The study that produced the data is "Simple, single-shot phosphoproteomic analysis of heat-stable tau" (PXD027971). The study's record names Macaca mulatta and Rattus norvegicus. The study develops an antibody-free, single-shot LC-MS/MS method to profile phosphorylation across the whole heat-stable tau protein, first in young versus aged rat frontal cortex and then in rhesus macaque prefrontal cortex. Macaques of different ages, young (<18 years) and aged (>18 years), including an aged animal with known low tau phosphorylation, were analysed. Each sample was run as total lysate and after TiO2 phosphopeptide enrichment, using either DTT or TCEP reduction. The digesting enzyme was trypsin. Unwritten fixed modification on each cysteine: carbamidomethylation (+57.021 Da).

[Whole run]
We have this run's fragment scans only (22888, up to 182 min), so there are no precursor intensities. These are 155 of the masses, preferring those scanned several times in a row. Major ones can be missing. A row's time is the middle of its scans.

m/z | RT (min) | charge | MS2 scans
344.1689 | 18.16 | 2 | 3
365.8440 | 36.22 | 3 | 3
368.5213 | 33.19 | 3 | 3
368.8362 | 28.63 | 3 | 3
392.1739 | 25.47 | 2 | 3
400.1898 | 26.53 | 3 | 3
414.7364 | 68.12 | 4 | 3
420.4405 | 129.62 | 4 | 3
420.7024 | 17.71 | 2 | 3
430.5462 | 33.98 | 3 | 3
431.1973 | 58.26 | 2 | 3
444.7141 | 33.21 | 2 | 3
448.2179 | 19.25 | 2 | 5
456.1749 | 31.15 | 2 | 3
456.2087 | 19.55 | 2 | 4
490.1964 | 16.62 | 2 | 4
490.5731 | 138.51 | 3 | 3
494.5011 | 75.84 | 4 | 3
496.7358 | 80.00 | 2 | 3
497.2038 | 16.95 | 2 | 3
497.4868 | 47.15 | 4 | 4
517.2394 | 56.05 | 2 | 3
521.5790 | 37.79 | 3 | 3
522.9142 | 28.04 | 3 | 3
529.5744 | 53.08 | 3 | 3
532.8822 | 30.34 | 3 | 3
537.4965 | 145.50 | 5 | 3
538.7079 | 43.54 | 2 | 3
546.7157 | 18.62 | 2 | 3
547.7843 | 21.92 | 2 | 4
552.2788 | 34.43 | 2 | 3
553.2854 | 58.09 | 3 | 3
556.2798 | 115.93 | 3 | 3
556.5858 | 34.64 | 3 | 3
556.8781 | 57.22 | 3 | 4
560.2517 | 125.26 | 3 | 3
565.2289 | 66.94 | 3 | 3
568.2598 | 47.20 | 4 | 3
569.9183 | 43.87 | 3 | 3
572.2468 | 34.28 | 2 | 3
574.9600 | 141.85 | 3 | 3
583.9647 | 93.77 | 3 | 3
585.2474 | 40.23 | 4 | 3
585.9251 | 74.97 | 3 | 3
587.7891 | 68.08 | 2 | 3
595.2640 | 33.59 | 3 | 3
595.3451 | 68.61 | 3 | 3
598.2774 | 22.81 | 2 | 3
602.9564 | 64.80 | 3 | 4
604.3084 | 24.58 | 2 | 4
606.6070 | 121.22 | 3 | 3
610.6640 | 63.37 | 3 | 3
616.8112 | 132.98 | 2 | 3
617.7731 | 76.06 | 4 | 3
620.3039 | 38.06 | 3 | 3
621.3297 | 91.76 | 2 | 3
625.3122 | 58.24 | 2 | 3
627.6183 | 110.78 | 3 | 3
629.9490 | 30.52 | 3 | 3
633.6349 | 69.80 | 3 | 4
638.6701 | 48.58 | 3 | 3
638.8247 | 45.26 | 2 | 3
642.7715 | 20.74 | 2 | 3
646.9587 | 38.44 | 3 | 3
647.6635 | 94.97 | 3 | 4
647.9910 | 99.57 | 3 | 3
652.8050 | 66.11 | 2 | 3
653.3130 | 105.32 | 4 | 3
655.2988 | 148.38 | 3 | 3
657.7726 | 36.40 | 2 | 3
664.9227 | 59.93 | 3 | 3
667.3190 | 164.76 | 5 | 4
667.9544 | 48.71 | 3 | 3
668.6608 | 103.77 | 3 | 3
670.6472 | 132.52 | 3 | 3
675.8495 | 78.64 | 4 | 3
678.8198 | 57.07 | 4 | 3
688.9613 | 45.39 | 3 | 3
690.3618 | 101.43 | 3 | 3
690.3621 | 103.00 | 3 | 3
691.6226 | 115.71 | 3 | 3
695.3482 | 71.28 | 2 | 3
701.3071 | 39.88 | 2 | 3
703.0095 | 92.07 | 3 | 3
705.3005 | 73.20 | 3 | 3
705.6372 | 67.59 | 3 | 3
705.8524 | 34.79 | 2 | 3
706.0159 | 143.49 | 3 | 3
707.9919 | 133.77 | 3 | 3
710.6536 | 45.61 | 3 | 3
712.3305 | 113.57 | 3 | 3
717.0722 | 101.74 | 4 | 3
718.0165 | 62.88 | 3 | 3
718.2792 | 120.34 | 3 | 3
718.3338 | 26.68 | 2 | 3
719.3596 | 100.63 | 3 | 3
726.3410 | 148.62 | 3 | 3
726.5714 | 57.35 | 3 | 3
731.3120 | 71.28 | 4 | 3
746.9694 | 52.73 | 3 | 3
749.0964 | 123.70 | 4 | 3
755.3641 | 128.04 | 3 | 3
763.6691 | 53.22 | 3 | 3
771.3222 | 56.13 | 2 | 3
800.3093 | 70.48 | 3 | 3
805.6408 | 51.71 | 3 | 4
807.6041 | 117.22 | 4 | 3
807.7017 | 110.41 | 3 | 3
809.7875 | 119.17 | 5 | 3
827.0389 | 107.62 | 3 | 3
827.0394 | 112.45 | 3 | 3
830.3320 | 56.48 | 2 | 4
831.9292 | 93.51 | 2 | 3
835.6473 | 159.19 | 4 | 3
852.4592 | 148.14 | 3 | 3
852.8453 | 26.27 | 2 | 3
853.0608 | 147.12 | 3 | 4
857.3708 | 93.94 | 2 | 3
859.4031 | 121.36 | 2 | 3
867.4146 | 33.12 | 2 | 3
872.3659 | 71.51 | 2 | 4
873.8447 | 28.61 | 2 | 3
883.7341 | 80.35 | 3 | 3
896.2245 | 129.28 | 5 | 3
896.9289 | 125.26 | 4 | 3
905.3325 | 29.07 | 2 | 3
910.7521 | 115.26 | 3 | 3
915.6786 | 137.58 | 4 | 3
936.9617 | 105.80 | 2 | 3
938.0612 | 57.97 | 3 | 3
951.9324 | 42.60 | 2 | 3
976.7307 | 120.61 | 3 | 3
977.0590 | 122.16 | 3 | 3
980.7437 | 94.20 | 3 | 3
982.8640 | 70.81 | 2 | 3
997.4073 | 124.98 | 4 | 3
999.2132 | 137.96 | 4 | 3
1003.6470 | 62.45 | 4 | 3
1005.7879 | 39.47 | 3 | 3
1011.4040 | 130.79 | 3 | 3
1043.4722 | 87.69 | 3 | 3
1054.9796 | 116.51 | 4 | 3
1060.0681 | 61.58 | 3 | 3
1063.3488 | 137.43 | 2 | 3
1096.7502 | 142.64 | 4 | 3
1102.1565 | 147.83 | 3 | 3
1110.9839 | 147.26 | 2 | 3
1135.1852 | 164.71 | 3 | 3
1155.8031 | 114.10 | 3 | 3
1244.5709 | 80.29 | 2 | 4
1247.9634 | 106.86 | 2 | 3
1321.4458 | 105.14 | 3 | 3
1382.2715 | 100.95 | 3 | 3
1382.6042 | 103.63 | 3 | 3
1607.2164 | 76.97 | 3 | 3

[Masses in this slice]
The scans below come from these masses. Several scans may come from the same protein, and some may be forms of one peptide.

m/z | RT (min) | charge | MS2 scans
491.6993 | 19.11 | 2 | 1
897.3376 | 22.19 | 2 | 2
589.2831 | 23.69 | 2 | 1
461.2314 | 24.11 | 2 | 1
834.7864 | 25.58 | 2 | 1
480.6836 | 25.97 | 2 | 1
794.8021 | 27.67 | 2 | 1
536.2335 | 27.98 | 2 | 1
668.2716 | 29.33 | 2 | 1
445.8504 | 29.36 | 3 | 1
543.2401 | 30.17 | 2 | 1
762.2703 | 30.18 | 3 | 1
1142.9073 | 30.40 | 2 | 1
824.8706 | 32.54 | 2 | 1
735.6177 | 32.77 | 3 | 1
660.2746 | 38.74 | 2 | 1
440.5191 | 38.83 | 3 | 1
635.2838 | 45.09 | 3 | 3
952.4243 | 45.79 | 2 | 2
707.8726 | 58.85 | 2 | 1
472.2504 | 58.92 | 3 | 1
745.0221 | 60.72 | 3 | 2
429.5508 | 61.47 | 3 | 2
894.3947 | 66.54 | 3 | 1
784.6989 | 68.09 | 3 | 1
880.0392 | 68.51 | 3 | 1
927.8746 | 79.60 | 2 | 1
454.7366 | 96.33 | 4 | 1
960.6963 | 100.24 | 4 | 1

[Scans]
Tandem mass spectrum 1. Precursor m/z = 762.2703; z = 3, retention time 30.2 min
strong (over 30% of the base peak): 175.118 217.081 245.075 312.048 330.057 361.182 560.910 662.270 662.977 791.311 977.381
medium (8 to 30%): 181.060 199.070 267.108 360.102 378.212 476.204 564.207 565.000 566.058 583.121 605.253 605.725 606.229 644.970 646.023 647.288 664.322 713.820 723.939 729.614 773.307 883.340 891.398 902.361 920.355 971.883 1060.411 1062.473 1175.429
Proposed sequence: DEDEKEHEDT(ph)GEEGEDGER
How sure: very high, 99%
Protein: High mobility group nucleosome-binding domain-containing protein 5 (Hmgn5, B4F777, Rattus norvegicus)
Assigned peaks: 175.118 y1 | 217.081 a2 | 245.075 b2 | 267.108 int EH | 360.102 b3 | 361.182 y3 | 476.204 y4 | 564.207 b9(2+) | 605.253 y5 | 605.725 b10-H3PO4(2+) | 606.229 b10-H3PO4(2+) isotope | 662.270 y6 | 729.614 parent-H3PO4(3+) | 773.307 y7-H2O | 791.311 y7 | 883.340 b7 | 920.355 y8 | 971.883 y17-H3PO4(2+) | 977.381 y9 | 1060.411 y10-H3PO4

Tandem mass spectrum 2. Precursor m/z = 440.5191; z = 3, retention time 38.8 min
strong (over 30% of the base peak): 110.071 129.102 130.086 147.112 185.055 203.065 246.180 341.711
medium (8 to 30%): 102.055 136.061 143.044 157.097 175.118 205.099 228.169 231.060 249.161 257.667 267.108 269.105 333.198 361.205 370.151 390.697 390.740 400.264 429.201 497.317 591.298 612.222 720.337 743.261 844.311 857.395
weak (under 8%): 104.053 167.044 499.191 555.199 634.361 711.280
Proposed sequence: DDTMHETEDVK
How sure: very high, 99%
Protein: Cytochrome b-c1 complex subunit 7 (Uqcrb, K3W4V0, Rattus norvegicus)
Assigned peaks: 102.055 Imm-E | 104.053 Imm-M | 110.071 Imm-H | 129.102 y1-H2O | 130.086 y1-NH3 | 147.112 y1 | 203.065 a2 | 228.169 y2-H2O | 231.060 b2 | 246.180 y2 | 267.108 int HE | 269.105 int MH | 361.205 y3 | 370.151 int TMH | 429.201 y7(2+) | 499.191 int TMHE | 591.298 y5 | 720.337 y6 | 857.395 y7

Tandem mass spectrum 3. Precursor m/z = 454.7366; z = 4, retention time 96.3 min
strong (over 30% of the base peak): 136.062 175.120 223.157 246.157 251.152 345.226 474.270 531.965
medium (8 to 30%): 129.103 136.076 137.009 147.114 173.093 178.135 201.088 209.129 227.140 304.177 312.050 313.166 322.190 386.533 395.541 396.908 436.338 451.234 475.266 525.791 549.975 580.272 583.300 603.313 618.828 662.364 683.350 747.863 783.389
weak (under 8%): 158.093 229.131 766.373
Proposed sequence: HIAEEADRKYQ(deam)EVAR
How sure: high, 90%
Protein: Tropomyosin alpha-4 chain (A0A5F8APT4, Macaca mulatta)
Assigned peaks: 136.076 Imm-Y | 158.093 y1-NH3 | 173.093 int AE-CO | 175.120 y1 | 201.088 int AE | 223.157 a2 | 229.131 y2-NH3 | 246.157 y2 | 251.152 b2 | 304.177 b3-H2O | 322.190 b3 | 345.226 y3 | 451.234 b4 | 474.270 y4 | 525.791 y8(2+) | 580.272 b5 | 583.300 y9(2+) | 603.313 y5 | 618.828 y10(2+) | 683.350 y11(2+) | 747.863 y12(2+) | 766.373 y6 | 783.389 y13(2+)

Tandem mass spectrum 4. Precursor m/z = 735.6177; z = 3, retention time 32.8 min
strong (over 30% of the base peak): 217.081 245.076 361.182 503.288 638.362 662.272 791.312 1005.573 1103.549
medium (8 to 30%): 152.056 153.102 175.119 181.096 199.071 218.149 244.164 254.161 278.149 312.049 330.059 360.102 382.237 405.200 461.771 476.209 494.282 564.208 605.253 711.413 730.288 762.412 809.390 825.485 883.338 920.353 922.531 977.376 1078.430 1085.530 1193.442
Compared with scan 1, the neutral mass is about 79.96 Da lighter. Recurring here: that scan's y1, y3, y4, y5, y6, y7, y8 and y9.
Proposed sequence: DEDEKEHEDTGEEGEDGER
How sure: very high, 99%
Protein: High mobility group nucleosome-binding domain-containing protein 5 (Hmgn5, B4F777, Rattus norvegicus)
Assigned peaks: 175.119 y1 | 181.096 y3(2+) | 217.081 a2 | 245.076 b2 | 360.102 b3 | 361.182 y3 | 476.209 y4 | 564.208 b9(2+) | 605.253 y5 | 662.272 y6 | 730.288 y13(2+) | 791.312 y7 | 883.338 b7 | 920.353 y8 | 977.376 y9 | 1078.430 y10 | 1193.442 y11

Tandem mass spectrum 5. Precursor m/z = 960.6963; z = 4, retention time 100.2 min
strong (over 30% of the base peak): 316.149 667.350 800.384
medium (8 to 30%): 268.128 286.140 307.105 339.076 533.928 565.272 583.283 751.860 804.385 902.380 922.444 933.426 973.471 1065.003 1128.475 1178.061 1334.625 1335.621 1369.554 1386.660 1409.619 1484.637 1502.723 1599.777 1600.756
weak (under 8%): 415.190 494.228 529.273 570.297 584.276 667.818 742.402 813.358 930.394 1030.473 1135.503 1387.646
Proposed sequence: AGQGTPAPPEAS(ph)PTAAPEPSTPFPPAPASGMSHPPPSNR with an M+1 precursor
How sure: moderate, 80%
Close rivals: AGQGTPAPPEASPT(ph)AAPEPSTPFPPAPASGMSHPPPSNR with an M+1 precursor - very low, 10%
Same sequence; the site is what is uncertain.
Protein: UV excision repair protein RAD23 (Rad23a, A6IY71, Rattus norvegicus)
Assigned peaks for the leading candidate: 268.128 int PST-H2O | 286.140 int PST | 415.190 b5 | 533.928 y16(3+) | 565.272 b7-H2O | 570.297 y5 | 583.283 b7 | 667.350 y6 | 667.818 y13(2+) | 751.860 y15(2+) | 800.384 y16(2+) | 922.444 y18(2+) | 1065.003 y21(2+) | 1178.061 y23(2+) | 1334.625 y13 | 1335.621 y13 isotope | 1386.660 b16-H3PO4 | 1387.646 y14-H2O | 1484.637 b16 | 1502.723 y15 | 1599.777 y16

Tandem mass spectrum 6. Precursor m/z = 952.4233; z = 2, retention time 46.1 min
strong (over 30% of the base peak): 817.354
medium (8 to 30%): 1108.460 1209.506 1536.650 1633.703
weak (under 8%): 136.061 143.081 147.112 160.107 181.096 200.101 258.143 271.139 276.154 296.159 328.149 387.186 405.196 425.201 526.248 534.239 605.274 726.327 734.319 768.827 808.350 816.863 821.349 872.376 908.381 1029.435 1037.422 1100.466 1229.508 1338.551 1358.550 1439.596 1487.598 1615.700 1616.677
Proposed sequence: AAAGPSTRAS(ph)SAAGAAALS(ph)R
How sure: very low, 20%
Close rivals: AAAGPS(ph)TRASSAAGAAALS(ph)R - very low, 20%; AAAGPST(ph)RASSAAGAAALS(ph)R - very low, 15%; AAAGPSTRASS(ph)AAGAAALS(ph)R - very low, 15%; another sequence or form - very low, 30%
Same sequence; the site is what is uncertain.
Protein: RING-type E3 ubiquitin transferase (Rnf169, A0ABK0M3L9, Rattus norvegicus), if the peptide is right
Assigned peaks for the leading candidate: 143.081 b2 | 200.101 int AAG | 271.139 b4 | 768.827 y15(2+) | 808.350 y16-H2O(2+) | 817.354 y16(2+) | 872.376 y18-H2O(2+) | 908.381 y19-NH3(2+) | 1536.650 y15 | 1615.700 y16-H2O | 1616.677 y16-NH3 | 1633.703 y16

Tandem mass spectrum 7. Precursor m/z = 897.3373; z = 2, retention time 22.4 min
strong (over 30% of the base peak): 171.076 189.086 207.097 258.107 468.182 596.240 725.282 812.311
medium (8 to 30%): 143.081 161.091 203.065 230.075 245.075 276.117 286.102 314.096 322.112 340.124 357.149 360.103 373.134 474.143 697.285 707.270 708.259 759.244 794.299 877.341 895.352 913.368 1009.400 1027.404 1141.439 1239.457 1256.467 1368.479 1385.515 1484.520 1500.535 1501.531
Proposed sequence: DSHQQESTNNDEDSTS
How sure: very high, 99%
Protein: Proenkephalin-A (Penk, P04094, Rattus norvegicus)
Assigned peaks: 189.086 y2-H2O | 203.065 b2 | 207.097 y2 | 230.075 int ND | 245.075 int DE | 258.107 int QE | 276.117 y3-H2O | 322.112 b3-H2O | 340.124 b3 | 360.103 int DED | 468.182 b4 | 474.143 int NDED | 596.240 b5 | 697.285 a6 | 707.270 b6-H2O | 708.259 b6-NH3 | 725.282 b6 | 812.311 b7 | 895.352 b8-H2O | 913.368 b8 | 1009.400 b9-H2O | 1027.404 b9 | 1141.439 b10 | 1239.457 b11-NH3 | 1256.467 b11 | 1368.479 b12-NH3 | 1385.515 b12 | 1500.535 b13 | 1501.531 b13 isotope

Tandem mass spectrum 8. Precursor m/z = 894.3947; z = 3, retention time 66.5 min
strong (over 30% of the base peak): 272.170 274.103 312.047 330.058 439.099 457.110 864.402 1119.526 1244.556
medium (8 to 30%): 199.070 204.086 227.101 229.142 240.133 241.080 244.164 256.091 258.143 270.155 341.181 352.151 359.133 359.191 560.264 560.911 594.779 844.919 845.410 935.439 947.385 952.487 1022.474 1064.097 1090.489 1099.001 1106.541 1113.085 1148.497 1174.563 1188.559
Proposed sequence: ESGLPEEHSSLTQS(ph)PSANSENSVSK
How sure: moderate, 70%
Close rivals: ESGLPEEHSS(ph)LTQSPSANSENSVSK - very low, 5%; ESGLPEEHS(ph)SLTQSPSANSENSVSK - very low, 5%; ESGLPEEHSSLT(ph)QSPSANSENSVSK - very low, 5%
Same sequence; the site is what is uncertain.
Protein: LIM and calponin homology domains 1 (Limch1, A0A8I5XVC5, Rattus norvegicus)
Assigned peaks for the leading candidate: 199.070 b2-H2O | 240.133 int SGL-H2O | 256.091 b3-H2O | 258.143 int SGL | 274.103 b3 | 560.264 y11(2+) | 594.779 y12-H3PO4(2+) | 864.402 y8 | 935.439 y9 | 1022.474 y10 | 1099.001 y21-H3PO4(2+) | 1119.526 y11

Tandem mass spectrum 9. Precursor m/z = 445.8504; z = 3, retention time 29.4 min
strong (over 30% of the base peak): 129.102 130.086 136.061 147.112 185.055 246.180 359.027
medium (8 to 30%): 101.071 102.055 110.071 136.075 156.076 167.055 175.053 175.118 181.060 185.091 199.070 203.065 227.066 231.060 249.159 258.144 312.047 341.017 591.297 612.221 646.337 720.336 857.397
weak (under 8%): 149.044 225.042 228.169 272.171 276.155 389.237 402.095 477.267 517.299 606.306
Relative to scan 2, this peptide measures about 15.99 Da heavier. Recurring here: scan 2's b2, y1, y2, y5, y6 and y7.
Proposed sequence: DDTM(ox)HETEDVK
How sure: very high, 99%
Protein: Cytochrome b-c1 complex subunit 7 (Uqcrb, K3W4V0, Rattus norvegicus)
Assigned peaks: 102.055 Imm-E | 110.071 Imm-H | 129.102 y1-H2O | 130.086 y1-NH3 | 147.112 y1 | 203.065 a2 | 228.169 y2-H2O | 231.060 b2 | 246.180 y2 | 591.297 y5 | 720.336 y6 | 857.397 y7

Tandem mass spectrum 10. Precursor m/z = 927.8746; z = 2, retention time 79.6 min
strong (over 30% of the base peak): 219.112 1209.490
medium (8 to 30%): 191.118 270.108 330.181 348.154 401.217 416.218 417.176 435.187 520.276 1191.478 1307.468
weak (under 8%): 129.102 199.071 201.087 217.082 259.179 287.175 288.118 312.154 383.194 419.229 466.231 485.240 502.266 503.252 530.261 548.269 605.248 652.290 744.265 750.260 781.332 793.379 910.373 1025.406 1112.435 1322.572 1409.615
Proposed sequence: FAESLPSDEEGESYS(ph)K
How sure: low, 55%
Close rivals: FAESLPSDEEGES(ph)YSK - low, 45%
Same sequence; the site is what is uncertain.
Protein: Proenkephalin-A (Penk, P04094, Rattus norvegicus)
Assigned peaks for the leading candidate: 129.102 y1-H2O | 191.118 a2 | 199.071 int ES-H2O | 201.087 int AE | 217.082 int ES | 219.112 b2 | 270.108 int AES-H2O | 288.118 int AES | 348.154 b3 | 417.176 b4-H2O | 435.187 b4 | 466.231 y4-H3PO4 | 520.276 a5 | 530.261 b5-H2O | 548.269 b5 | 605.248 y11-H3PO4(2+) | 652.290 y6-H3PO4 | 750.260 y6 | 781.332 y7-H3PO4 | 910.373 y8-H3PO4 | 1025.406 y9-H3PO4 | 1112.435 y10-H3PO4 | 1209.490 y11-H3PO4 | 1307.468 y11 | 1322.572 y12-H3PO4 | 1409.615 y13-H3PO4

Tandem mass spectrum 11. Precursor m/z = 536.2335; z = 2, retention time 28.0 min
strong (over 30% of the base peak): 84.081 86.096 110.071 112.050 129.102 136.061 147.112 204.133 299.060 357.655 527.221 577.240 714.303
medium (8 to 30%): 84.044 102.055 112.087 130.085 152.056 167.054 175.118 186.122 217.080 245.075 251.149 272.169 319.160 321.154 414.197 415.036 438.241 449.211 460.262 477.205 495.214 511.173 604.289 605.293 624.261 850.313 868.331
Proposed sequence: EDLHEEDGK
How sure: very high, 99%
Protein: High mobility group nucleosome-binding domain-containing protein 5 (Hmgn5, B4F777, Rattus norvegicus)
Assigned peaks: 84.044 Imm-E-H2O | 84.081 Imm-K-NH3 | 86.096 Imm-L/I | 102.055 a1 | 110.071 Imm-H | 129.102 y1-H2O | 130.085 y1-NH3 | 147.112 y1 | 186.122 y2-H2O | 204.133 y2 | 217.080 a2 | 245.075 b2 | 251.149 int LH | 319.160 y3 | 357.655 y6(2+) | 414.197 y7(2+) | 477.205 b4-H2O | 495.214 b4 | 511.173 int HEED | 527.221 parent-H2O(2+) | 577.240 y5 | 624.261 b5 | 714.303 y6 | 850.313 b7-H2O | 868.331 b7

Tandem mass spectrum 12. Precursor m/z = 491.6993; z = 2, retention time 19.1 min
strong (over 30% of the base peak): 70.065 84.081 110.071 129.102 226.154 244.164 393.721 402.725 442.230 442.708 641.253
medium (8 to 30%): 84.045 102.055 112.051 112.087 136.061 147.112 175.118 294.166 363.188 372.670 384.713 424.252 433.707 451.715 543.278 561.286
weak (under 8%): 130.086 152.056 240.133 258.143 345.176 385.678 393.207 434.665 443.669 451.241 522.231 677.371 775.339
Proposed sequence: HRS(ph)PT(ph)PK
How sure: moderate, 80%
Close rivals: another sequence or form - very low, 20%
Protein: Serine/arginine repetitive matrix 2 (SRRM2, A0A1D5RIX1, Macaca mulatta), if the peptide is right
Assigned peaks: 70.065 Imm-P | 84.081 Imm-K-NH3 | 110.071 Imm-H | 112.087 Imm-R-NH3 | 129.102 y1-H2O | 130.086 y1-NH3 | 147.112 y1 | 226.154 y2-H2O | 244.164 y2 | 294.166 b2 | 363.188 b3-H3PO4 | 424.252 y4-H3PO4 | 442.708 parent-H3PO4(2+) | 522.231 y4 | 641.253 b5-H3PO4

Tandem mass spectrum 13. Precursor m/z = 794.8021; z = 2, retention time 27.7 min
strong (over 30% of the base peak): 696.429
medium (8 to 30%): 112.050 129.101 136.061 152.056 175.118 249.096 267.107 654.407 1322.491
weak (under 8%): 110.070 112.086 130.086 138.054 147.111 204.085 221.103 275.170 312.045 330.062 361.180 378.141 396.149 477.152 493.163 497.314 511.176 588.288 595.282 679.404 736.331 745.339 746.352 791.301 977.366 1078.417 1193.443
Relative to scan 4, this peptide measures about 616.24 Da lighter. Shared peaks include that scan's y1, y3, y7, y9, y10 and y11.
Proposed sequence: EHEDTGEEGEDGER
How sure: very high, 99%
Protein: High mobility group nucleosome-binding domain-containing protein 5 (Hmgn5, B4F777, Rattus norvegicus)
Assigned peaks: 110.070 Imm-H | 112.086 Imm-R-NH3 | 175.118 y1 | 249.096 b2-H2O | 267.107 b2 | 361.180 y3 | 378.141 b3-H2O | 396.149 b3 | 493.163 b4-H2O | 511.176 b4 | 791.301 y7 | 977.366 y9 | 1078.417 y10 | 1193.443 y11 | 1322.491 y12

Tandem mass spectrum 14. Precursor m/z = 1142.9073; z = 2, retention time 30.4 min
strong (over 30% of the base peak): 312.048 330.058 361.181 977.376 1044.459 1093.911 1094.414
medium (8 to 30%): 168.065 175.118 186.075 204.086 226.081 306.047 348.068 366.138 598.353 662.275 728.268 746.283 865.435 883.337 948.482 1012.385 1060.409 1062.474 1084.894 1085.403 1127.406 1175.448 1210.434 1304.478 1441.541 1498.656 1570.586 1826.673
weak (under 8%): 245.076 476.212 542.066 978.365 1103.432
Same neutral mass as scan 1, in a different charge state and at about the same time. Recurring here: scan 1's b2, b7, y1, y3, y4, y6 and y9.
Proposed sequence: DEDEKEHEDT(ph)GEEGEDGER
How sure: very high, 99%
Protein: High mobility group nucleosome-binding domain-containing protein 5 (Hmgn5, B4F777, Rattus norvegicus)
Assigned peaks: 175.118 y1 | 245.076 b2 | 361.181 y3 | 476.212 y4 | 662.275 y6 | 728.268 b6-H2O | 746.283 b6 | 883.337 b7 | 977.376 y9 | 1012.385 b8 | 1060.409 y10-H3PO4 | 1085.403 y18(2+) | 1093.911 parent-H3PO4(2+) | 1094.414 parent-H3PO4(2+) isotope | 1127.406 b9 | 1175.448 y11-H3PO4 | 1210.434 b10-H3PO4 | 1304.478 y12-H3PO4 | 1441.541 y13-H3PO4 | 1570.586 y14-H3PO4 | 1826.673 b16-H3PO4

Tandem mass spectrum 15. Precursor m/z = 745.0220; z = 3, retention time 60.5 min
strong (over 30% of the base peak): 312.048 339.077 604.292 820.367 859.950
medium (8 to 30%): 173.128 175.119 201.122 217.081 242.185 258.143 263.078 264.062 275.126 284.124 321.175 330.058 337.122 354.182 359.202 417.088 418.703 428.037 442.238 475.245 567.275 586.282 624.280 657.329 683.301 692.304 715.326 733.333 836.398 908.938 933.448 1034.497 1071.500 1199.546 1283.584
Proposed sequence: IKVENEENDQTLSEPGESSK
How sure: high, 90%
Protein: Swi5-dependent recombination DNA repair protein 1 homolog (Sfr1, Q6TXG9, Rattus norvegicus)
Assigned peaks: 242.185 b2 | 284.124 int EPG | 321.175 y3 | 586.282 y6-H2O | 604.292 y6 | 715.326 y7-H2O | 733.333 y7 | 820.367 y8 | 933.448 y9 | 1034.497 y10 | 1071.500 b9 | 1199.546 b10 | 1283.584 b11-NH3

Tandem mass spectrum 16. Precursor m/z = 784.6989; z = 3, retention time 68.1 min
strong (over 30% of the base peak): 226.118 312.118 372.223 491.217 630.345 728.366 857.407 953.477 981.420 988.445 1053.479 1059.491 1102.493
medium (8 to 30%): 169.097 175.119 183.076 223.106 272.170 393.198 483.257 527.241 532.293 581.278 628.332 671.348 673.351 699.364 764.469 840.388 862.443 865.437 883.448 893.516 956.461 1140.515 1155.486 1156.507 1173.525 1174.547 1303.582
Proposed sequence: DKKS(ph)PLIESTANMENNQPQK
How sure: high, 90%
Protein: Protein phosphatase 1 regulatory subunit 12A (Ppp1r12a, Q10728, Rattus norvegicus)
Assigned peaks: 226.118 b2-H2O | 372.223 b3 | 483.257 y4-NH3 | 581.278 b10-H2O(2+) | 699.364 b13-H3PO4(2+) | 728.366 y6 | 764.469 b7-H3PO4 | 840.388 y7-NH3 | 857.407 y7 | 862.443 b7 | 893.516 b8-H3PO4 | 988.445 y8 | 1102.493 y9 | 1156.507 y10-NH3 | 1173.525 y10

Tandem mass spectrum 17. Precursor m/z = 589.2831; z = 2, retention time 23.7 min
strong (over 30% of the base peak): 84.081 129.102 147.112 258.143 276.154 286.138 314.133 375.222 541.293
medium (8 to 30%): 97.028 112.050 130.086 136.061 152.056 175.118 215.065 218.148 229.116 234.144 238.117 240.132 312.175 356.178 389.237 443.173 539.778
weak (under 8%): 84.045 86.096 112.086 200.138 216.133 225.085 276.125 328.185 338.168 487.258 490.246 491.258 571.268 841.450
Proposed sequence: none found

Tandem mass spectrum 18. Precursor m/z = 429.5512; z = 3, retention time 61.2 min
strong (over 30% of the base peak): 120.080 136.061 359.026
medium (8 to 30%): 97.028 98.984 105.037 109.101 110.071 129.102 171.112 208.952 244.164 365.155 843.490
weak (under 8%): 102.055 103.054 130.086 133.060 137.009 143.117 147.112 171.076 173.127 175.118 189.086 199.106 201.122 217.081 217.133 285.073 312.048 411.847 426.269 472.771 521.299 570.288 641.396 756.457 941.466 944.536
Proposed sequence: FPTSTTKIS(ph)PK
How sure: high, 90%
Protein: Protein phosphatase 1 regulatory subunit 12A (Ppp1r12a, Q10728, Rattus norvegicus)
Assigned peaks: 120.080 Imm-F | 129.102 y1-H2O | 130.086 y1-NH3 | 147.112 y1 | 217.133 a2 | 244.164 y2 | 426.269 y4-H3PO4 | 472.771 y9-H3PO4(2+) | 521.299 y10-H3PO4(2+) | 570.288 y10(2+) | 756.457 y7-H3PO4 | 843.490 y8-H3PO4 | 941.466 y8 | 944.536 y9-H3PO4

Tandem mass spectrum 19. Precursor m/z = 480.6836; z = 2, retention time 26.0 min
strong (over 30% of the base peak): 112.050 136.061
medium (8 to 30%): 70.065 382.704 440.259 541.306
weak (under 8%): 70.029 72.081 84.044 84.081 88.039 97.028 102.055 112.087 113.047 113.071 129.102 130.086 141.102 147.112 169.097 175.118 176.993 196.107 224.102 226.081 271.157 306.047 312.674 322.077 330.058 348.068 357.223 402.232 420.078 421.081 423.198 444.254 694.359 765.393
Proposed sequence: S(ph)AT(ph)PPATR
How sure: very high, 99%
Protein: Serine/arginine repetitive matrix 2 (SRRM2, A0A1D5RIX1, Macaca mulatta)
Assigned peaks: 70.065 Imm-P | 112.087 Imm-R-NH3 | 175.118 y1 | 271.157 y5(2+) | 312.674 y6-H3PO4(2+) | 322.077 b3-H3PO4 | 444.254 y4 | 541.306 y5

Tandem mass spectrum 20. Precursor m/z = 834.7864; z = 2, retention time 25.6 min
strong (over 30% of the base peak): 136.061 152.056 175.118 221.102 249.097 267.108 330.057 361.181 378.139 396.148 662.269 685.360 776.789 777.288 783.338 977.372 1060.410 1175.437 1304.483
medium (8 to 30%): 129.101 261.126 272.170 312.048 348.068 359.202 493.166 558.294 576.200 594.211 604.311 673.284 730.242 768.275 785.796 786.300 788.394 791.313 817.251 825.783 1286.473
Against scan 13, the neutral mass is about 79.97 Da heavier. The peaks in common include that scan's b2, b3, y1, y3, y7 and y9.
Proposed sequence: EHEDT(ph)GEEGEDGER
How sure: very high, 99%
Protein: High mobility group nucleosome-binding domain-containing protein 5 (Hmgn5, B4F777, Rattus norvegicus)
Assigned peaks: 175.118 y1 | 249.097 b2-H2O | 267.108 b2 | 361.181 y3 | 378.139 b3-H2O | 396.148 b3 | 493.166 b4-H2O | 594.211 b5-H3PO4 | 662.269 y6 | 785.796 parent-H3PO4(2+) | 786.300 parent-H3PO4(2+) isotope | 791.313 y7 | 825.783 parent-H2O(2+) | 977.372 y9 | 1060.410 y10-H3PO4 | 1175.437 y11-H3PO4 | 1304.483 y12-H3PO4

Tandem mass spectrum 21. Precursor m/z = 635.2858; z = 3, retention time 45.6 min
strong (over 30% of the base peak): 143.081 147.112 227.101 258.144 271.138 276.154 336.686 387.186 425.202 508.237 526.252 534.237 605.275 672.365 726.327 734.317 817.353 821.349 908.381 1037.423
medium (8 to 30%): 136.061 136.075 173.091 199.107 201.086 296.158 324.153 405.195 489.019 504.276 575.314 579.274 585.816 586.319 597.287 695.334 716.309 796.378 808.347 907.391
Proposed sequence: AAQPPTETAESSQAEEEK with an M+1 precursor
How sure: high, 90%
Protein: Neuromodulin (Gap43, P07936, Rattus norvegicus)
Assigned peaks: 143.081 b2 | 147.112 y1 | 258.144 y2-H2O | 271.138 b3 | 276.154 y2 | 296.158 int PPT | 387.186 y3-H2O | 405.195 y3 | 425.202 int PPTE | 526.252 int PPTET | 534.237 y4 | 597.287 int PPTETA | 605.275 y5 | 695.334 b7 | 716.309 y6-NH3 | 796.378 b8 | 808.347 y15-NH3(2+) | 907.391 y8

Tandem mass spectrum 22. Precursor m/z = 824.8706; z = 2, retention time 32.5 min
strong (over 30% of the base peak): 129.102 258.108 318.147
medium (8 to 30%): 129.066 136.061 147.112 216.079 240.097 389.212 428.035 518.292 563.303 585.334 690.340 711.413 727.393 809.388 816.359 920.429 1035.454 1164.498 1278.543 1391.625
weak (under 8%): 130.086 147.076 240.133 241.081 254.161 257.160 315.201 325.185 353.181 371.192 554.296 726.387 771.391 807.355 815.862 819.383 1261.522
Proposed sequence: EQINEDTEGDGGEKK
How sure: very high, 99%
Protein: High mobility group nucleosome-binding domain-containing protein 5 (Hmgn5, B4F777, Rattus norvegicus)
Assigned peaks: 129.102 y1-H2O | 130.086 y1-NH3 | 147.112 y1 | 240.097 b2-H2O | 241.081 b2-NH3 | 258.108 b2 | 353.181 b3-H2O | 371.192 b3 | 518.292 y5 | 690.340 y7 | 815.862 parent-H2O(2+) | 816.359 parent-NH3(2+) | 819.383 y8 | 920.429 y9 | 1035.454 y10 | 1164.498 y11 | 1261.522 y12-NH3 | 1278.543 y12 | 1391.625 y13

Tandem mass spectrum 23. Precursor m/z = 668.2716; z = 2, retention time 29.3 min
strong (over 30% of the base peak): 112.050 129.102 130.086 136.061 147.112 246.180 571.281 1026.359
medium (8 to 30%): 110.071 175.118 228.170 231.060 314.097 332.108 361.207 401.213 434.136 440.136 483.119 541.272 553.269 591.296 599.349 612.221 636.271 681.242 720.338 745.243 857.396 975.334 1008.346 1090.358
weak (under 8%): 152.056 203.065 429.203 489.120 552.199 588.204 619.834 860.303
The same neutral mass as scan 9, at another charge and at about the same time. The peaks in common include that scan's b2, y1, y2, y5, y6 and y7.
Proposed sequence: DDTM(ox)HETEDVK
How sure: very high, 99%
Protein: Cytochrome b-c1 complex subunit 7 (Uqcrb, K3W4V0, Rattus norvegicus)
Assigned peaks: 110.071 Imm-H | 129.102 y1-H2O | 130.086 y1-NH3 | 147.112 y1 | 203.065 a2 | 228.170 y2-H2O | 231.060 b2 | 246.180 y2 | 314.097 b3-H2O | 332.108 b3 | 361.207 y3 | 429.203 y7(2+) | 552.199 b5-CH4SO | 591.296 y5 | 636.271 parent-CH4SO(2+) | 681.242 b6-CH4SO | 720.338 y6 | 745.243 b6 | 857.396 y7 | 975.334 b8 | 1026.359 b9-CH4SO | 1090.358 b9

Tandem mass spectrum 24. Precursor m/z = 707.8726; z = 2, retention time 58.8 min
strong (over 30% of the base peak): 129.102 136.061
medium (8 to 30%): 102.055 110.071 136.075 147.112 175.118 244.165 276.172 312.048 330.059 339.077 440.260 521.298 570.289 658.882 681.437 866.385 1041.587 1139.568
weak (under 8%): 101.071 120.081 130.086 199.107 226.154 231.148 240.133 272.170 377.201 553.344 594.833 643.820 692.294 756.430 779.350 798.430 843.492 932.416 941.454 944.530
Relative to scan 18, the neutral mass is about 128.10 Da heavier. The peaks in common include scan 18's y1, y2, y8 and y10(2+).
Proposed sequence: KFPTSTTKIS(ph)PK
How sure: moderate, 65%
Close rivals: KFPTSTT(ph)KISPK - very low, 10%; KFPTS(ph)TTKISPK - very low, 10%; KFPTST(ph)TKISPK - very low, 5%
Same sequence; the site is what is uncertain.
Protein: Protein phosphatase 1 regulatory subunit 12A (Ppp1r12a, Q10728, Rattus norvegicus)
Assigned peaks for the leading candidate: 120.081 Imm-F | 129.102 y1-H2O | 130.086 y1-NH3 | 147.112 y1 | 226.154 y2-H2O | 244.165 y2 | 276.172 b2 | 377.201 y6(2+) | 521.298 y10-H3PO4(2+) | 570.289 y10(2+) | 594.833 y11-H3PO4(2+) | 643.820 y11(2+) | 658.882 parent-H3PO4(2+) | 843.492 y8-H3PO4 | 941.454 y8 | 944.530 y9-H3PO4 | 1041.587 y10-H3PO4 | 1139.568 y10

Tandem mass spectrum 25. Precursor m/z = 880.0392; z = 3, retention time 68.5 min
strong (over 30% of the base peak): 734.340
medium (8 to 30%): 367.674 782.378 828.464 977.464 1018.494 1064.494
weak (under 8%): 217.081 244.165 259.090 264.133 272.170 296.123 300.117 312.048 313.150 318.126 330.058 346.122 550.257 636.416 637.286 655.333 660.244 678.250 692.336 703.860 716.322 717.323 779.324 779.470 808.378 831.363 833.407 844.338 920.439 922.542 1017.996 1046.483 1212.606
Proposed sequence: SSSEESATTTS(ph)PESISGSVPSSGSSGR
How sure: low, 55%
Close rivals: SSSEESATTTSPES(ph)ISGSVPSSGSSGR - very low, 10%; SSSEESATTT(ph)SPESISGSVPSSGSSGR - very low, 5%; SSSEESATT(ph)TSPESISGSVPSSGSSGR - very low, 5%; another sequence or form - very low, 25%
Same sequence; the site is what is uncertain.
Protein: UV excision repair protein RAD23 (Rad23a, A6IY71, Rattus norvegicus), if the peptide is right
Assigned peaks for the leading candidate: 217.081 int SE | 259.090 int EE | 346.122 int SEE | 367.674 y8(2+) | 550.257 y6 | 637.286 y7 | 660.244 b7-H2O | 678.250 b7 | 716.322 y8-H2O | 734.340 y8 | 833.407 y9 | 920.439 y10 | 977.464 y11 | 1046.483 y12-H2O | 1064.494 y12

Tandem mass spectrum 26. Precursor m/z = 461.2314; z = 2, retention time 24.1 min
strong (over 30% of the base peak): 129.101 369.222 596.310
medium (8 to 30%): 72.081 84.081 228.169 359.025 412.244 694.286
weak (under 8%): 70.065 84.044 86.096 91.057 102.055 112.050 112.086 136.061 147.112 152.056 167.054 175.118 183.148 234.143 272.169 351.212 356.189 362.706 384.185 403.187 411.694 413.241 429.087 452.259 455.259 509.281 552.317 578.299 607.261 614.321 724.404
Proposed sequence: VKSGT(ph)PPR
How sure: very high, 98%
Protein: Serine/arginine repetitive matrix 2 (SRRM2, A0A1D5RIX1, Macaca mulatta)
Assigned peaks: 70.065 Imm-P | 72.081 Imm-V | 84.081 Imm-K-NH3 | 112.086 Imm-R-NH3 | 175.118 y1 | 228.169 b2 | 272.169 y2 | 351.212 y3-H2O | 362.706 y7-H3PO4(2+) | 369.222 y3 | 411.694 y7(2+) | 412.244 parent-H3PO4(2+) | 452.259 y4-H3PO4 | 455.259 b5-H3PO4 | 509.281 y5-H3PO4 | 596.310 y6-H3PO4 | 607.261 y5 | 694.286 y6 | 724.404 y7-H3PO4

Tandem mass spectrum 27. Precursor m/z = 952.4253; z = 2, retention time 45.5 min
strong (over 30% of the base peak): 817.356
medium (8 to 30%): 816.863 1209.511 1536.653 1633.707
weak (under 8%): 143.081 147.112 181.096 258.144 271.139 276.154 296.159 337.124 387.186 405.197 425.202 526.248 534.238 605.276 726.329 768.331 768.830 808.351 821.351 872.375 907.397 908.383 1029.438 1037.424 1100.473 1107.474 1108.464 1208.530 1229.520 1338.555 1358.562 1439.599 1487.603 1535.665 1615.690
Proposed sequence: AAQPPTETAESSQAEEEK with an M+1 precursor
How sure: high, 90%
Protein: Neuromodulin (Gap43, P07936, Rattus norvegicus)
Assigned peaks: 143.081 b2 | 147.112 y1 | 258.144 y2-H2O | 271.139 b3 | 276.154 y2 | 296.159 int PPT | 387.186 y3-H2O | 405.197 y3 | 425.202 int PPTE | 526.248 int PPTET | 534.238 y4 | 605.276 y5 | 768.331 y14(2+) | 768.830 y14(2+) isotope | 808.351 y15-NH3(2+) | 816.863 y15(2+) | 872.375 y16-NH3(2+) | 907.397 y8 | 1107.474 y10 | 1208.530 y11 | 1535.665 y14 | 1615.690 y15-NH3

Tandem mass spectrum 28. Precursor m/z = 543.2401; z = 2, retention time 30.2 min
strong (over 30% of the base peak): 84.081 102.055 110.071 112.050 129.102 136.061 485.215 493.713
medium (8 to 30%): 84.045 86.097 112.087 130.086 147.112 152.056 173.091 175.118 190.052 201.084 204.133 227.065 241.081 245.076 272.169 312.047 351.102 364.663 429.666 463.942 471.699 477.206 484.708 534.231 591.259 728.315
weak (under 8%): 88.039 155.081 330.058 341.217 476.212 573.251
Proposed sequence: EDLHEEEGK
How sure: very high, 99%
Protein: High mobility group nucleosome-binding domain-containing protein 5 (Hmgn5, B4F777, Rattus norvegicus)
Assigned peaks: 84.045 Imm-E-H2O | 84.081 Imm-K-NH3 | 86.097 Imm-L/I | 88.039 Imm-D | 102.055 a1 | 110.071 Imm-H | 129.102 y1-H2O | 130.086 y1-NH3 | 147.112 y1 | 204.133 y2 | 227.065 b2-H2O | 245.076 b2 | 364.663 y6(2+) | 477.206 b4-H2O | 534.231 parent-H2O(2+) | 573.251 y5-H2O | 591.259 y5 | 728.315 y6

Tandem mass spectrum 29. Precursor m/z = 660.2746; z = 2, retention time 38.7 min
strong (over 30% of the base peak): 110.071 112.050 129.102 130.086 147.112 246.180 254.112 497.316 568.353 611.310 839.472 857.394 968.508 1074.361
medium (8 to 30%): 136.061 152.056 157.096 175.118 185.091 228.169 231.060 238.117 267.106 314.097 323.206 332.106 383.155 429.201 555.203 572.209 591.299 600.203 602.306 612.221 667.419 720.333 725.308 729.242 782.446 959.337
The same neutral mass as scan 2, in a different charge state and at about the same time. Recurring here: that scan's b2, y1, y2, y5, y6, y7 and y7(2+).
Proposed sequence: DDTMHETEDVK
How sure: very high, 99%
Protein: Cytochrome b-c1 complex subunit 7 (Uqcrb, K3W4V0, Rattus norvegicus)
Assigned peaks: 110.071 Imm-H | 129.102 y1-H2O | 130.086 y1-NH3 | 147.112 y1 | 228.169 y2-H2O | 231.060 b2 | 246.180 y2 | 267.106 int HE | 314.097 b3-H2O | 332.106 b3 | 429.201 y7(2+) | 572.209 a5 | 591.299 y5 | 600.203 b5 | 720.333 y6 | 729.242 b6 | 857.394 y7 | 959.337 b8 | 1074.361 b9

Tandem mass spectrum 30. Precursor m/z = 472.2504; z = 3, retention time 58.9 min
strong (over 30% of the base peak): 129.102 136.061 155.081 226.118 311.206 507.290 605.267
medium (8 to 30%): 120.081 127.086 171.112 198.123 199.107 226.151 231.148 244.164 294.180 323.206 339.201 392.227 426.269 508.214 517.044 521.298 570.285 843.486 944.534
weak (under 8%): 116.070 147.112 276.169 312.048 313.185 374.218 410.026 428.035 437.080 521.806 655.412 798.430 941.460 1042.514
Relative to scan 18, this peptide measures about 128.10 Da heavier. The peaks in common include scan 18's y1, y2, y8 and y10(2+).
Proposed sequence: KFPTSTTKIS(ph)PK
How sure: high, 95%
Protein: Protein phosphatase 1 regulatory subunit 12A (Ppp1r12a, Q10728, Rattus norvegicus)
Assigned peaks: 120.081 Imm-F | 129.102 y1-H2O | 147.112 y1 | 244.164 y2 | 276.169 b2 | 313.185 y3-H3PO4 | 426.269 y4-H3PO4 | 521.298 y10-H3PO4(2+) | 570.285 y10(2+) | 655.412 y6-H3PO4 | 843.486 y8-H3PO4 | 941.460 y8 | 944.534 y9-H3PO4 | 1042.514 y9

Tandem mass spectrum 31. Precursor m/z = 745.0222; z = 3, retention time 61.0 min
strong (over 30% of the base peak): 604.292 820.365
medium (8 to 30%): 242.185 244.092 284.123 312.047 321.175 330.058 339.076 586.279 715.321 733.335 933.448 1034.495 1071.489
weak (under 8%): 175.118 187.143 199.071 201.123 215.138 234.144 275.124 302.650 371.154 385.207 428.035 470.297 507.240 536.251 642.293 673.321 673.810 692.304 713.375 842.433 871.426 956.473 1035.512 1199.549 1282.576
The same precursor as scan 15. Shared peaks include that scan's b9, b10, y3, y6, y7, y8, y9 and y10.
Proposed sequence: IKVENEENDQTLSEPGESSK
How sure: very high, 99%
Protein: Swi5-dependent recombination DNA repair protein 1 homolog (Sfr1, Q6TXG9, Rattus norvegicus)
Assigned peaks: 187.143 int TL-CO | 201.123 int LS | 215.138 int TL | 234.144 y2 | 242.185 b2 | 244.092 int EN | 284.123 int EPG | 302.650 y6(2+) | 321.175 y3 | 371.154 int SEPG | 470.297 b4 | 507.240 y5 | 536.251 b9(2+) | 586.279 y6-H2O | 604.292 y6 | 642.293 b11-NH3(2+) | 713.375 b6 | 715.321 y7-H2O | 733.335 y7 | 820.365 y8 | 933.448 y9 | 956.473 b8 | 1034.495 y10 | 1071.489 b9 | 1199.549 b10 | 1282.576 b11-H2O

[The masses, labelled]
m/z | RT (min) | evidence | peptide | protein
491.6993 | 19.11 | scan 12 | HRS(ph)PT(ph)PK (uncertain) | SRRM2, if the peptide is right
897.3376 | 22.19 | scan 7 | DSHQQESTNNDEDSTS | Penk
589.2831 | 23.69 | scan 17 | unknown | -
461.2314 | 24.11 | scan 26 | VKSGT(ph)PPR | SRRM2
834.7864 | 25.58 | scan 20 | EHEDT(ph)GEEGEDGER | Hmgn5
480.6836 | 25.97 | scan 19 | S(ph)AT(ph)PPATR | SRRM2
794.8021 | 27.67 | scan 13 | EHEDTGEEGEDGER | Hmgn5
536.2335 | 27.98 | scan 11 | EDLHEEDGK | Hmgn5
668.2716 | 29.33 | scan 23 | DDTM(ox)HETEDVK | Uqcrb
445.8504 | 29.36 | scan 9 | DDTM(ox)HETEDVK | Uqcrb
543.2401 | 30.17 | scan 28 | EDLHEEEGK | Hmgn5
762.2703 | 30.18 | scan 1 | DEDEKEHEDT(ph)GEEGEDGER | Hmgn5
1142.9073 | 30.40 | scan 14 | DEDEKEHEDT(ph)GEEGEDGER | Hmgn5
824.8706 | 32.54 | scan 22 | EQINEDTEGDGGEKK | Hmgn5
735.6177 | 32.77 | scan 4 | DEDEKEHEDTGEEGEDGER | Hmgn5
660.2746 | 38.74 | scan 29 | DDTMHETEDVK | Uqcrb
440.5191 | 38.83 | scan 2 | DDTMHETEDVK | Uqcrb
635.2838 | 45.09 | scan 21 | AAQPPTETAESSQAEEEK with an M+1 precursor | Gap43
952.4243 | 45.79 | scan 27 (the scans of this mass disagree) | AAQPPTETAESSQAEEEK with an M+1 precursor | Gap43
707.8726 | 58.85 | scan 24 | KFPTSTTKIS(ph)PK (site uncertain) | Ppp1r12a
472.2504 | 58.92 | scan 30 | KFPTSTTKIS(ph)PK | Ppp1r12a
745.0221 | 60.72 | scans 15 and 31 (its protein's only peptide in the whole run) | IKVENEENDQTLSEPGESSK | Sfr1 (rests on one peptide)
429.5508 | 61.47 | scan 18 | FPTSTTKIS(ph)PK | Ppp1r12a
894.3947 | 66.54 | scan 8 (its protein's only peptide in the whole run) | ESGLPEEHSSLTQS(ph)PSANSENSVSK (site uncertain) | Limch1 (rests on one peptide)
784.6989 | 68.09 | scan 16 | DKKS(ph)PLIESTANMENNQPQK | Ppp1r12a
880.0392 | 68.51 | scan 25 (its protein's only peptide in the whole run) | SSSEESATTTS(ph)PESISGSVPSSGSSGR (uncertain) | Rad23a, if the peptide is right (rests on one peptide)
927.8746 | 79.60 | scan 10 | FAESLPSDEEGESYS(ph)K (site uncertain) | Penk
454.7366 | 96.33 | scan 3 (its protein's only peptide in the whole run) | HIAEEADRKYQ(deam)EVAR | Tropomyosin alpha-4 chain (A0A5F8APT4) (rests on one peptide)
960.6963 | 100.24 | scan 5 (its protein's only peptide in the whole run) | AGQGTPAPPEAS(ph)PTAAPEPSTPFPPAPASGMSHPPPSNR with an M+1 precursor (site uncertain) | Rad23a (rests on one peptide)

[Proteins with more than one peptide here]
- Scans 1, 4, 11, 13, 14, 20, 22 and 28: 5 peptides of High mobility group nucleosome-binding domain-containing protein 5 (Hmgn5, B4F777, Rattus norvegicus). These scans cover residues 99-113, 135-153, 253-261 and 271-279 of its 429 residues.
- Scans 7 and 10: 2 peptides of Proenkephalin-A (Penk, P04094, Rattus norvegicus). These scans cover residues 170-185 and 239-254 of its 269 residues.
- Scans 16, 18, 24 and 30: 3 peptides of Protein phosphatase 1 regulatory subunit 12A (Ppp1r12a, Q10728, Rattus norvegicus). These scans cover residues 296-315 and 413-424 of its 1032 residues.
- Scans 19 and 26: 2 peptides of Serine/arginine repetitive matrix 2 (SRRM2, A0A1D5RIX1, Macaca mulatta). These scans cover residues 844-851 and 2090-2097 of its 2752 residues. Scan 12 may belong here too.